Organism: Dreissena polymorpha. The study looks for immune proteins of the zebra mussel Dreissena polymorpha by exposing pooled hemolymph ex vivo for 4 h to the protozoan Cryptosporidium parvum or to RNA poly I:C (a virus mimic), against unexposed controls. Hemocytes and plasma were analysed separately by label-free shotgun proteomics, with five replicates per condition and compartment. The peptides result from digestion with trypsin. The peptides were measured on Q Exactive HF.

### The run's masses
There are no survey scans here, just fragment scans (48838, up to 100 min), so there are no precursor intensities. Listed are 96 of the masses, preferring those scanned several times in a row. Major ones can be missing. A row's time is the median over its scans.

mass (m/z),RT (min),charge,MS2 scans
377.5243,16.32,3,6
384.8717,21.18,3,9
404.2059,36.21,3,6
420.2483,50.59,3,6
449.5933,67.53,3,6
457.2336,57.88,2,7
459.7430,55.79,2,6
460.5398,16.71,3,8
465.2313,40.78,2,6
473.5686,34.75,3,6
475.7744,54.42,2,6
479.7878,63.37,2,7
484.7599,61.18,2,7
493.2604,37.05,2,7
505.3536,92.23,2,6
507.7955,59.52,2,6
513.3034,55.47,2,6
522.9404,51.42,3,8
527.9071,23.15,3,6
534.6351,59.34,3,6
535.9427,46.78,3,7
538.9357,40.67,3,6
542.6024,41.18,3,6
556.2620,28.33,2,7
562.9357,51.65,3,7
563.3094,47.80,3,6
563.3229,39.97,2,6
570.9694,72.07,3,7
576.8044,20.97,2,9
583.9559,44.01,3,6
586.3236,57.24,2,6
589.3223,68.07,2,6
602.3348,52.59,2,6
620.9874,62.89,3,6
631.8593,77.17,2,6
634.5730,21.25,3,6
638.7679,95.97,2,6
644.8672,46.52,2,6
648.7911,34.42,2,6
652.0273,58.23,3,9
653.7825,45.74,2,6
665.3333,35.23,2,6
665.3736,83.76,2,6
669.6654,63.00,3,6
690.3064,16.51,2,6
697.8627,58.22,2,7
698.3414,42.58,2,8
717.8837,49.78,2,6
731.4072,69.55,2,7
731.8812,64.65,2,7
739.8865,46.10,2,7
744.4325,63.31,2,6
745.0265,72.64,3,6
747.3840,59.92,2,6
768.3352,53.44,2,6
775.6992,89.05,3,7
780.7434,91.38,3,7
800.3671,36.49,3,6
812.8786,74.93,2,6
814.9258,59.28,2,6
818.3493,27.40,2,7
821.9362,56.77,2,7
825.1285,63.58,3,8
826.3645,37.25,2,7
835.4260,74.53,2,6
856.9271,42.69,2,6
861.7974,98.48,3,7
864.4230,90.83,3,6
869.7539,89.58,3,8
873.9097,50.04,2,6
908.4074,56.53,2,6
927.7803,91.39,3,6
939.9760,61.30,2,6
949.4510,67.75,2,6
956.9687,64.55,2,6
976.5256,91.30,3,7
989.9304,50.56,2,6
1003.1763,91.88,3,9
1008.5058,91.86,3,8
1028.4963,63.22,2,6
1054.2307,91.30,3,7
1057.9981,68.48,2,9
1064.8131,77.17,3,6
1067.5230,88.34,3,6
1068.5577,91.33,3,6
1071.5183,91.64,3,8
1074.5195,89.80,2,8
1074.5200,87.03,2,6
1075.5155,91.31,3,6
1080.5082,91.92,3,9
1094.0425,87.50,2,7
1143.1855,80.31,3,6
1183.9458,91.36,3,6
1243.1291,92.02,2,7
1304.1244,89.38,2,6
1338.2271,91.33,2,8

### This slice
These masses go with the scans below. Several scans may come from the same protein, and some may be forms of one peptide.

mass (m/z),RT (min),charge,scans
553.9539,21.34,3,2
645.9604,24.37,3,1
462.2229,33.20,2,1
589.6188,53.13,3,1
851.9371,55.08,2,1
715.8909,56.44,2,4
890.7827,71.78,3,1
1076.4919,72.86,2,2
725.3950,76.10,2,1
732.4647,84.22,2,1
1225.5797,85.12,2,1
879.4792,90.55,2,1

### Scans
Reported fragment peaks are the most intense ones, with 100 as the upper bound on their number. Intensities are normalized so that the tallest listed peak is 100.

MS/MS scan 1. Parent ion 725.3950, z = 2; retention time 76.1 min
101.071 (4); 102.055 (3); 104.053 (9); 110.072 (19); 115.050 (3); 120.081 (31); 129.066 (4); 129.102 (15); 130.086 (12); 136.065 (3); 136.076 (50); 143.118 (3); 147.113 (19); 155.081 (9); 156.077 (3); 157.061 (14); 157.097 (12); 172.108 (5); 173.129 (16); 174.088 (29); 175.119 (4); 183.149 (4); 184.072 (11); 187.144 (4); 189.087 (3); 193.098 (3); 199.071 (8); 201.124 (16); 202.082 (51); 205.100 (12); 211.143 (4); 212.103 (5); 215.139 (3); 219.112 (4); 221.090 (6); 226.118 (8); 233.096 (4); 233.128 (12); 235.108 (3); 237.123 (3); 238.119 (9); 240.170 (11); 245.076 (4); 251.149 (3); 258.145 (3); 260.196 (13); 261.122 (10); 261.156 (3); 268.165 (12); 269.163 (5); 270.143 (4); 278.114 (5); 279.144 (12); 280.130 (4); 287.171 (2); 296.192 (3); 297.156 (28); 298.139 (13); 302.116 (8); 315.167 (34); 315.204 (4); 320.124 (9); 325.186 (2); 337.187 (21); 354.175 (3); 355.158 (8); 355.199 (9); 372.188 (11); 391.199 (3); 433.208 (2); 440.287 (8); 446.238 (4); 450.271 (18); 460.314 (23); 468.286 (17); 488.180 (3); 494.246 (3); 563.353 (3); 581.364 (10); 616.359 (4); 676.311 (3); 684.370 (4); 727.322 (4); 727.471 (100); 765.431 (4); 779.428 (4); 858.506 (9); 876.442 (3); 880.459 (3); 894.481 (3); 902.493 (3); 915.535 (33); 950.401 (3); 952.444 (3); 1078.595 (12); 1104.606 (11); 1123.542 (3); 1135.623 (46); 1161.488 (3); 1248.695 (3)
Ions assigned: 147.113 [y1 +K], 260.196 [y2 +I], 460.314 [y4 +SI], 727.471 [y7 +PGI], 858.506 [y8 +M], 915.535 [y9 +G], 1078.595 [y10 +Y], 1135.623 [y11 +G], 1248.695 [y12 +L], 202.082 [b2 +NS], 315.167 [b3 +L], 372.188 [b4 +G], 129.102 [y1-H2O], 130.086 [y1-NH3], 184.072 [b2-H2O], 297.156 [b3-H2O], 298.139 [b3-NH3], 354.175 [b4-H2O], 355.158 [b4-NH3], 174.088 [a2], 287.171 [a3], 155.081 [internal-PG], 173.129 [internal-SL-CO], 193.098 [internal-GY-CO], 201.124 [internal-SL], 221.090 [internal-GY], 258.145 [internal-SLG], 268.165 [internal-PGI], 278.114 [internal-GYG], 355.199 [internal-PGIS], 391.199 [internal-LGYG], 581.364 [internal-PGISII], 104.053 [immonium M], 136.076 [immonium Y]
Best candidate: NSLGYGMPGISIIK
P(correct): 99%
Also possible: none
From: Uncharacterized protein (DPMN_031592, A0A9D4M2L8)

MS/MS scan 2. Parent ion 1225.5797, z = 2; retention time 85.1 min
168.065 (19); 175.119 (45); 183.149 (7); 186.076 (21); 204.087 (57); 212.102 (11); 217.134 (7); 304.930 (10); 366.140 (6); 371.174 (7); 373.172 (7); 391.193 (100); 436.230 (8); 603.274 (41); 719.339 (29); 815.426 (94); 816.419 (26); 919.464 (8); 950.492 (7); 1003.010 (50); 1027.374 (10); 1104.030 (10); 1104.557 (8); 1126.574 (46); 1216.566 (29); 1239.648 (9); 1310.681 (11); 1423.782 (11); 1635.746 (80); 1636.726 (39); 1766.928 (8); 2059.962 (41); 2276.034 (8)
Ions assigned: -
Best candidate: unassigned

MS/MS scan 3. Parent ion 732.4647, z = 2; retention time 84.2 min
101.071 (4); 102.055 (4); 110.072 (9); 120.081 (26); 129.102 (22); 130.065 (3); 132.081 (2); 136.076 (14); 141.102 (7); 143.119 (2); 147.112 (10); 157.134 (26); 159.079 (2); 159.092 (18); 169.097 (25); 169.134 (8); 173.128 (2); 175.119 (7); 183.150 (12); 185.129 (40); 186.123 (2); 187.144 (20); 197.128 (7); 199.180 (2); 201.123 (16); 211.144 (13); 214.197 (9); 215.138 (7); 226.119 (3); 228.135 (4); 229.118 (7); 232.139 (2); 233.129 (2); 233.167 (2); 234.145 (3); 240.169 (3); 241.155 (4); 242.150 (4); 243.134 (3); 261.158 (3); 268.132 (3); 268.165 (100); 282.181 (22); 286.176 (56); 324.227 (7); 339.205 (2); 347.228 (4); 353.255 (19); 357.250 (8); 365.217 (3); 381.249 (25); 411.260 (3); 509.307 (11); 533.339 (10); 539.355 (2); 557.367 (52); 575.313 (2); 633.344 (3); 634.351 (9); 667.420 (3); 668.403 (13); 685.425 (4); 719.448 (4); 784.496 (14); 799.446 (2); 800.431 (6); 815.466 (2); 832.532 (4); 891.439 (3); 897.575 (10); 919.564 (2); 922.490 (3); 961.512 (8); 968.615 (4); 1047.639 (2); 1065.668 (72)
Ions assigned: 147.112 [y1 +K], 234.145 [y2 +S], 347.228 [y3 +L], 557.367 [y5 +PL], 685.425 [y6 +Q], 784.496 [y7 +V], 897.575 [y8 +I], 968.615 [y9 +A], 1065.668 [y10 +P], 533.339 [y10 2+], 185.129 [b2 +AL], 286.176 [b3 +T], 129.102 [y1-H2O], 539.355 [y5-H2O], 667.420 [y6-H2O], 668.403 [y6-NH3], 268.165 [b3-H2O], 381.249 [b4-H2O], 157.134 [a2], 141.102 [internal-PA-CO], 169.097 [internal-PA], 173.128 [internal-LS-CO], 183.150 [internal-IP-CO], 187.144 [internal-LT-CO], 197.128 [internal-LT-H2O], 201.123 [internal-LS], 211.144 [internal-IP], 215.138 [internal-LT], 226.119 [internal-QP], 228.135 [internal-VQ], 282.181 [internal-IPA], 324.227 [internal-PLL], 339.205 [internal-QPL], 411.260 [internal-PLLS], 509.307 [internal-PAIVQ], 101.071 [immonium Q]
Best candidate: ALTIPAIVQPLLSK
P(correct): 99%
Also possible: none
From: Uncharacterized protein (DPMN_031592, A0A9D4M2L8)

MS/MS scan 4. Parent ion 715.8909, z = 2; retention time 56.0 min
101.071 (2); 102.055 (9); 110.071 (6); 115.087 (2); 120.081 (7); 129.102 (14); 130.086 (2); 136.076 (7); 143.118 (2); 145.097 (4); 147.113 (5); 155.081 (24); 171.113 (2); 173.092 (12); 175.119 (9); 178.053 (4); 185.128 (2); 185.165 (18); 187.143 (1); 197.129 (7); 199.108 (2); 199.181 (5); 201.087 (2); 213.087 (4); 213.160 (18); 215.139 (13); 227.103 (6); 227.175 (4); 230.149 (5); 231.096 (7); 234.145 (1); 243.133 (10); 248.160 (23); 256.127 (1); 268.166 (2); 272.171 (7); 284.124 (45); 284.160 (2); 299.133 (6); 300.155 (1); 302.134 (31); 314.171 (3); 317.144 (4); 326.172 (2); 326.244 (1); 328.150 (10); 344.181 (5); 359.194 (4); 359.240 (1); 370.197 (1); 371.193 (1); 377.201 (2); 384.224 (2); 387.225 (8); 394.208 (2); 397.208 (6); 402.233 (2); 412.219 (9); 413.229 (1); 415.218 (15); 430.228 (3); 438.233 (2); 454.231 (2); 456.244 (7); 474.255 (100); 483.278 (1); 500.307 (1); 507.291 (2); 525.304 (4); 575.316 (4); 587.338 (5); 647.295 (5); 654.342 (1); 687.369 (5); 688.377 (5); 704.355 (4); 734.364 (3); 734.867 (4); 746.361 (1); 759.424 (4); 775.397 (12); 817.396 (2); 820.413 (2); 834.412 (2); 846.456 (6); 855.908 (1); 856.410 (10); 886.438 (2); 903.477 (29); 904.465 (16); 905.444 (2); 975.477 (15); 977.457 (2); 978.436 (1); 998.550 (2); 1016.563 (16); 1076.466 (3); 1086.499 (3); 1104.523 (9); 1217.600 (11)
Ions assigned: 147.113 [y1 +K], 248.160 [y2 +T], 377.201 [y3 +E], 474.255 [y4 +P], 587.338 [y5 +I], 759.424 [y7 +AT], 846.456 [y8 +S], 903.477 [y9 +G], 1016.563 [y10 +L], 173.092 [b2 +AT], 302.134 [b3 +E], 415.218 [b4 +I], 129.102 [y1-H2O], 130.086 [y1-NH3], 230.149 [y2-H2O], 359.194 [y3-H2O], 456.244 [y4-H2O], 998.550 [y10-H2O], 155.081 [b2-H2O], 284.124 [b3-H2O], 397.208 [b4-H2O], 654.342 [b7-H2O], 145.097 [a2], 387.225 [a4], 143.118 [internal-LG-CO], 171.113 [internal-LG], 187.143 [internal-TI-CO], 197.129 [internal-TI-H2O], 199.108 [internal-PE-CO], 199.181 [internal-IL-CO], 213.087 [internal-TE-H2O], 215.139 [internal-TI], 227.103 [internal-PE], 227.175 [internal-IL], 231.096 [internal-TE], 243.133 [internal-EI], 317.144 [internal-GSAT], 326.172 [internal-TEI-H2O], 328.150 [internal-PET], 344.181 [internal-TEI], 102.055 [immonium E]
Best candidate: ATEILGSATIPETK
P(correct): 99%
Also possible: none
From: Uncharacterized protein (DPMN_031592, A0A9D4M2L8)

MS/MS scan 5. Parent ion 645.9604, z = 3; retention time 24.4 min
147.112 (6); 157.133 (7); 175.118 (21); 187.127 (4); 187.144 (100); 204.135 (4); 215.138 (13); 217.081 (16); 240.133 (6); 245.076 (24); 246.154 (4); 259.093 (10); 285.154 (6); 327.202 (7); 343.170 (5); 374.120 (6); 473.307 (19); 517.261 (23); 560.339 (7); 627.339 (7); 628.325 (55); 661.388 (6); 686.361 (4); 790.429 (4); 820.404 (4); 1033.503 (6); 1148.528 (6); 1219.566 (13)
Ions assigned: 147.112 [y1 +K], 473.307 [y4 +PTK], 560.339 [y5 +S], 661.388 [y6 +T], 790.429 [y7 +E], 1033.503 [y9 +NE], 517.261 [y9 2+], 1148.528 [y10 +D], 1219.566 [y11 +A], 215.138 [b2 +TL], 187.144 [a2], 217.081 [internal-DE-CO], 245.076 [internal-DE], 259.093 [internal-EE], 327.202 [internal-PTK], 374.120 [internal-DEE]
Best candidate: TLDEEEADNEETSPTKK
P(correct): 99%
Also possible: none
From: Uncharacterized protein (DPMN_012793, A0A9D4N345)

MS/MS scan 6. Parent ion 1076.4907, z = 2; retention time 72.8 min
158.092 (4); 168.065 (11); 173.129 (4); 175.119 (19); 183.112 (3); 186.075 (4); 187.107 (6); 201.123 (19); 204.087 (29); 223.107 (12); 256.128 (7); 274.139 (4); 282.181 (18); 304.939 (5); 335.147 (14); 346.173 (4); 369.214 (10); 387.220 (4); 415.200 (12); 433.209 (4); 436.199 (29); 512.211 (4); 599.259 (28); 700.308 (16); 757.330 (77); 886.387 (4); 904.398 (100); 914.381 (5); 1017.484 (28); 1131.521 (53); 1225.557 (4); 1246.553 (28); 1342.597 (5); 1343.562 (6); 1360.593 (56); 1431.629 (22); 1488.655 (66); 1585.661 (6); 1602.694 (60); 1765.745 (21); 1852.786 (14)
Ions assigned: 175.119 [y1 +R], 335.147 [y2 +C(cam)], 436.199 [y3 +T], 599.259 [y4 +Y], 700.308 [y5 +T], 757.330 [y6 +G], 904.398 [y7 +F], 1017.484 [y8 +I], 1131.521 [y9 +N], 1246.553 [y10 +D], 1360.593 [y11 +N], 1431.629 [y12 +A], 1488.655 [y13 +G], 1602.694 [y14 +N], 1765.745 [y15 +Y], 1852.786 [y16 +S], 201.123 [b2 +LS], 387.220 [b4 +VS], 158.092 [y1-NH3], 886.387 [y7-H2O], 1342.597 [y11-H2O], 1343.562 [y11-NH3], 1585.661 [y14-NH3], 183.112 [b2-H2O], 282.181 [b3-H2O], 369.214 [b4-H2O], 173.129 [a2], 187.107 [internal-SV], 256.128 [internal-SVS-H2O], 274.139 [internal-SVS]
Best candidate: LSVSYNGANDNIFGTYTC(cam)R
P(correct): 99%
Also possible: none
From: Uncharacterized protein (DPMN_031592, A0A9D4M2L8)

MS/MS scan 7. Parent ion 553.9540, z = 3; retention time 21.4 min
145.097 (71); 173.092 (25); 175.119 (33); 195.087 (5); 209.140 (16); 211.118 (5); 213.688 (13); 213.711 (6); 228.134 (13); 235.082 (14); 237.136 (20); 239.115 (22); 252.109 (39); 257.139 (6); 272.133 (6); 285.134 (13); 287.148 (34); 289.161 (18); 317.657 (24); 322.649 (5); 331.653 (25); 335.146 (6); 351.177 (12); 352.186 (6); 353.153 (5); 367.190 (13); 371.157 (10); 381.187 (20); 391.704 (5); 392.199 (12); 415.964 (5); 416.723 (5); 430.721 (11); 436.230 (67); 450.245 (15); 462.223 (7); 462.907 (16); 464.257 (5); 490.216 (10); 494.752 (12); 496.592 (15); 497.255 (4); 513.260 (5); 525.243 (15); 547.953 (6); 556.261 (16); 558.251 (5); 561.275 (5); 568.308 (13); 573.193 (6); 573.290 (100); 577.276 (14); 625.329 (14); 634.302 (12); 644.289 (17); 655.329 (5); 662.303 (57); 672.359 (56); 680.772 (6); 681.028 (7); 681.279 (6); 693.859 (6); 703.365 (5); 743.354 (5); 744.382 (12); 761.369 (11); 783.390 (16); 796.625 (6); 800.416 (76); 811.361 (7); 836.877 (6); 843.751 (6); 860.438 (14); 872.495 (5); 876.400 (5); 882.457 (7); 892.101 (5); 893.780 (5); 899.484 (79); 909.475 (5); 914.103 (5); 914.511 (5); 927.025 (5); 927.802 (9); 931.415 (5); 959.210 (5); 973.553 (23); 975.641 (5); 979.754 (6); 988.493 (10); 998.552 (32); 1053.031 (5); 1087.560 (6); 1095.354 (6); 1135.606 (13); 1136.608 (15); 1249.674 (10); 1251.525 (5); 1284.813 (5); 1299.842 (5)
Ions assigned: -
Best candidate: unassigned

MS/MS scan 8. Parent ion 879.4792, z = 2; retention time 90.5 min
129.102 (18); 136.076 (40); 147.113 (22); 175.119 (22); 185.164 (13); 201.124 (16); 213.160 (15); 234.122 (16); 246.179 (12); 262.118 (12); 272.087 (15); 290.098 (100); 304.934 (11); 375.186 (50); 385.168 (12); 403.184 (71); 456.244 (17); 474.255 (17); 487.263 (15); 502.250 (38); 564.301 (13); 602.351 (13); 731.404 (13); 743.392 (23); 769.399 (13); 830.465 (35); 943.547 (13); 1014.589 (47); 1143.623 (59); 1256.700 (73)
Ions assigned: 147.113 [y1 +K], 246.179 [y2 +V], 602.351 [y5 +NLE], 731.404 [y6 +E], 830.465 [y7 +V], 943.547 [y8 +I], 1014.589 [y9 +A], 1143.623 [y10 +E], 1256.700 [y11 +I], 290.098 [b3 +SSD], 403.184 [b4 +L], 502.250 [b5 +V], 129.102 [y1-H2O], 272.087 [b3-H2O], 385.168 [b4-H2O], 375.186 [a4], 474.255 [a5], 185.164 [internal-LV-CO], 213.160 [internal-LV], 456.244 [internal-IVEN]
Best candidate: SSDLVIEAIVENLEVK
P(correct): 99%
Also possible: none
From: Hydroxyacyl-coenzyme A dehydrogenase, mitochondrial (DPMN_035721, A0A9D4RN86)

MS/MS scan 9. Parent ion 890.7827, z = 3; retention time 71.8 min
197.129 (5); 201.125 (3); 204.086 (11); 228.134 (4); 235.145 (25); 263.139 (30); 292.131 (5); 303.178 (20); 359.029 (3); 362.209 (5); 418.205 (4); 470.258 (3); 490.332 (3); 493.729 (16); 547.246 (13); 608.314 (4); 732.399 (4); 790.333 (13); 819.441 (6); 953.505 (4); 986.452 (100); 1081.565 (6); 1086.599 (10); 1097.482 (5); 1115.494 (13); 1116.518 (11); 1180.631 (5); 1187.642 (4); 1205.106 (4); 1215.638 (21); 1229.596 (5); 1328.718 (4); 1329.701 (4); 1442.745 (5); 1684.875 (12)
Ions assigned: 303.178 [y3 +AGR], 418.205 [y4 +D], 547.246 [y5 +E], 790.333 [y7 +QD], 986.452 [y9 +PV], 493.729 [y9 2+], 1115.494 [y10 +E], 263.139 [b2 +VY], 362.209 [b3 +V], 732.399 [b6 +VDR], 819.441 [b7 +S], 1086.599 [b10 +PGL], 1215.638 [b11 +E], 608.314 [b11 2+], 1328.718 [b12 +L], 1442.745 [b13 +N], 1684.875 [b15 +LE], 1097.482 [y10-H2O], 235.145 [a2], 1187.642 [a11], 197.129 [internal-PV], 228.134 [internal-LN], 470.258 [internal-LELN]
Best candidate: VYVVDRSPGLELNLEPVQDEDAGR
P(correct): 99%
Also possible: none
From: Uncharacterized protein (DPMN_031592, A0A9D4M2L8)

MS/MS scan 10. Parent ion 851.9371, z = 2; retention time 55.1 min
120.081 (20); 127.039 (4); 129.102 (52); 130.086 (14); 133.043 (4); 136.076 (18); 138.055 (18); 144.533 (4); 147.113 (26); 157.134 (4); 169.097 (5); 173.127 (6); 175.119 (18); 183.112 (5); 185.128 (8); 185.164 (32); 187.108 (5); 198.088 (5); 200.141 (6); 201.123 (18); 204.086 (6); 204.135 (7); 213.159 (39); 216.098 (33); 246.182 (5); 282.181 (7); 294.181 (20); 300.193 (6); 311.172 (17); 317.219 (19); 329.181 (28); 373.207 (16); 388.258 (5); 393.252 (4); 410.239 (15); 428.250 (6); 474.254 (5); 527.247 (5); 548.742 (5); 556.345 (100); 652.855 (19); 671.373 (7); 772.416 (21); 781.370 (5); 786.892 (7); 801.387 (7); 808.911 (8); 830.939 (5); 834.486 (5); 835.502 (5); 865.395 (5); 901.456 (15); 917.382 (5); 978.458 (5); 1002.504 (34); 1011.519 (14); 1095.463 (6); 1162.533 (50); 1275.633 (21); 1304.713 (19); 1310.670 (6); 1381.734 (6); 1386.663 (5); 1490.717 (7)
Ions assigned: 147.113 [y1 +K], 246.182 [y2 +V], 317.219 [y3 +A], 388.258 [y4 +A], 556.345 [y6 +PA], 671.373 [y7 +D], 772.416 [y8 +T], 901.456 [y9 +E], 1002.504 [y10 +T], 1162.533 [y11 +C(cam)], 1275.633 [y12 +L], 1490.717 [y14 +SQ], 213.159 [b2 +VL], 300.193 [b3 +S], 428.250 [b4 +Q], 1386.663 [b13], 129.102 [y1-H2O], 130.086 [y1-NH3], 282.181 [b3-H2O], 410.239 [b4-H2O], 185.164 [a2], 169.097 [internal-PA], 173.127 [internal-LS-CO], 183.112 [internal-LS-H2O], 198.088 [internal-SQ-H2O], 201.123 [internal-LS], 216.098 [internal-SQ], 311.172 [internal-PAAA], 329.181 [internal-LSQ], 133.043 [immonium C(cam)]
Best candidate: VLSQLC(cam)TETDPAAAVK
P(correct): 99%
Also possible: none
From: Hydroxyacyl-coenzyme A dehydrogenase, mitochondrial (DPMN_035721, A0A9D4RN86)

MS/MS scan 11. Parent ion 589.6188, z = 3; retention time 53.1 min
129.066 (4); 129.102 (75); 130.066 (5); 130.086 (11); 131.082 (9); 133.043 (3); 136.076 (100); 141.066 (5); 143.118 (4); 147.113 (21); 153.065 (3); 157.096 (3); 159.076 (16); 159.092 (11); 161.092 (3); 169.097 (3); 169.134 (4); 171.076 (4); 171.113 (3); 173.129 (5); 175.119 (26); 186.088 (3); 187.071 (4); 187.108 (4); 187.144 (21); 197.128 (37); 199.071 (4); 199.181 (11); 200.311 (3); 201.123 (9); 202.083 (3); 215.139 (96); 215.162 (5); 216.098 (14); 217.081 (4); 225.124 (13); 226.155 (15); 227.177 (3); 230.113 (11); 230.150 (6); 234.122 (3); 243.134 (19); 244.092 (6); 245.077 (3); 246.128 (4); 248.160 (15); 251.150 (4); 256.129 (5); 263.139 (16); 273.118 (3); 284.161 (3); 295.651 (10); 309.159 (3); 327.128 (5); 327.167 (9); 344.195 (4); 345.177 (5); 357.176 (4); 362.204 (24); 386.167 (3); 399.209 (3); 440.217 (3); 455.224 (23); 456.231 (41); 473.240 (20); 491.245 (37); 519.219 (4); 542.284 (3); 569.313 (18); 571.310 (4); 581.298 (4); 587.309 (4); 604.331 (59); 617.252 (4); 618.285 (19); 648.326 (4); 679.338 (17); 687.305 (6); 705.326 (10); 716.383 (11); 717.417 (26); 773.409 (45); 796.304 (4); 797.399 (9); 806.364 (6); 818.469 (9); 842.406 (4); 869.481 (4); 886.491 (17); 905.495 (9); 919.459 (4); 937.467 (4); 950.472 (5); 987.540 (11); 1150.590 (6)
Ions assigned: 175.119 [y1 +R], 399.209 [y3 +SH], 456.231 [y4 +G], 569.313 [y5 +I], 716.383 [y6 +F], 773.409 [y7 +G], 886.491 [y8 +I], 987.540 [y9 +T], 1150.590 [y10 +Y], 159.076 [b2 +TG], 216.098 [b3 +G], 617.252 [b7], 141.066 [b2-H2O], 327.128 [b4-H2O], 131.082 [a2], 244.092 [internal-GGE], 273.118 [internal-SNA], 136.076 [immonium Y]
Best candidate: TGGESNAYTIGFIGSHR
P(correct): 99%
Also possible: none
From: Winged helix-turn-helix domain-containing protein (DPMN_075896, A0A9D3YKH3)

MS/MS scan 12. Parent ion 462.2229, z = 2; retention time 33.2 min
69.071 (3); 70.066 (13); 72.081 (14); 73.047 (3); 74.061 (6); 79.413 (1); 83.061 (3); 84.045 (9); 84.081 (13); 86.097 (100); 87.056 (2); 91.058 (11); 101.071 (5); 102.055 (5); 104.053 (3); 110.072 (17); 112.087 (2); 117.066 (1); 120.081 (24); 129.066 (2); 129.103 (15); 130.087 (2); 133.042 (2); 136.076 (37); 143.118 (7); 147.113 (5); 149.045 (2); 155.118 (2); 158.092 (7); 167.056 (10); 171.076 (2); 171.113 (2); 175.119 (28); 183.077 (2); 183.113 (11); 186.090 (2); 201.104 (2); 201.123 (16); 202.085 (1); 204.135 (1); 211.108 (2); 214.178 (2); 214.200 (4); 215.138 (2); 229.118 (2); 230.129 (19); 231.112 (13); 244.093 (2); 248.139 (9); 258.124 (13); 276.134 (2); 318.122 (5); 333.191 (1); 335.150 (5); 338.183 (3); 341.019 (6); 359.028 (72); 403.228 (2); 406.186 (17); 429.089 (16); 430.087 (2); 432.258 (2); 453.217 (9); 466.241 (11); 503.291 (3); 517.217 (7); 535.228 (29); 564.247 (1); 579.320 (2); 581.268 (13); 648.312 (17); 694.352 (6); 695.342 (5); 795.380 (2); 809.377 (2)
Ions assigned: 175.119 [y1 +R], 335.150 [y2 +C(cam)], 406.186 [y3 +A], 535.228 [y4 +E], 648.312 [y5 +I], 795.380 [y6 +F], 276.134 [b2 +QF], 158.092 [y1-NH3], 318.122 [y2-NH3], 517.217 [y4-H2O], 258.124 [b2-H2O], 101.071 [a1], 248.139 [a2], 453.217 [precursor-H2O 2+], 84.045 [immonium E-H2O], 86.097 [immonium L/I], 102.055 [immonium E], 112.087 [immonium R-NH3], 120.081 [immonium F], 133.042 [immonium C(cam)]
Best candidate: QFIEAC(cam)R
P(correct): 99%
Also possible: none
From: Hsp70-interacting protein N-terminal domain-containing protein (DPMN_115485, A0A9D4QTE1)

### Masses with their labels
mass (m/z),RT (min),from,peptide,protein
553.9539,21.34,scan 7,unassigned,-
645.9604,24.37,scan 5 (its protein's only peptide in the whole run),TLDEEEADNEETSPTKK,Uncharacterized protein (A0A9D4N345) (rests on one peptide)
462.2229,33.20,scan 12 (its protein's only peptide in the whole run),QFIEAC(cam)R,Hsp70-interacting protein N-terminal domain-containing protein (A0A9D4QTE1) (rests on one peptide)
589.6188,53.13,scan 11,TGGESNAYTIGFIGSHR,Winged helix-turn-helix domain-containing protein (A0A9D3YKH3)
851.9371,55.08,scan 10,VLSQLC(cam)TETDPAAAVK,"Hydroxyacyl-coenzyme A dehydrogenase, mitochondrial (A0A9D4RN86)"
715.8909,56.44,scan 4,ATEILGSATIPETK,Uncharacterized protein (A0A9D4M2L8)
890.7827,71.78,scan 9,VYVVDRSPGLELNLEPVQDEDAGR,Uncharacterized protein (A0A9D4M2L8)
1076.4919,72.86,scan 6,LSVSYNGANDNIFGTYTC(cam)R,Uncharacterized protein (A0A9D4M2L8)
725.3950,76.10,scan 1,NSLGYGMPGISIIK,Uncharacterized protein (A0A9D4M2L8)
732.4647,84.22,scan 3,ALTIPAIVQPLLSK,Uncharacterized protein (A0A9D4M2L8)
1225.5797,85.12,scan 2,unassigned,-
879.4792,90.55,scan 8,SSDLVIEAIVENLEVK,"Hydroxyacyl-coenzyme A dehydrogenase, mitochondrial (A0A9D4RN86)"

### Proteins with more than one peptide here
- Scans 1, 3, 4, 6 and 9: 5 peptides of Uncharacterized protein (DPMN_031592, A0A9D4M2L8). These scans cover residues 55-78, 190-203, 281-294, 488-506 and 726-739 of its 913 residues.
- Scans 8 and 10: 2 peptides of Hydroxyacyl-coenzyme A dehydrogenase, mitochondrial (DPMN_035721, A0A9D4RN86). These scans cover residues 91-122 of its 310 residues.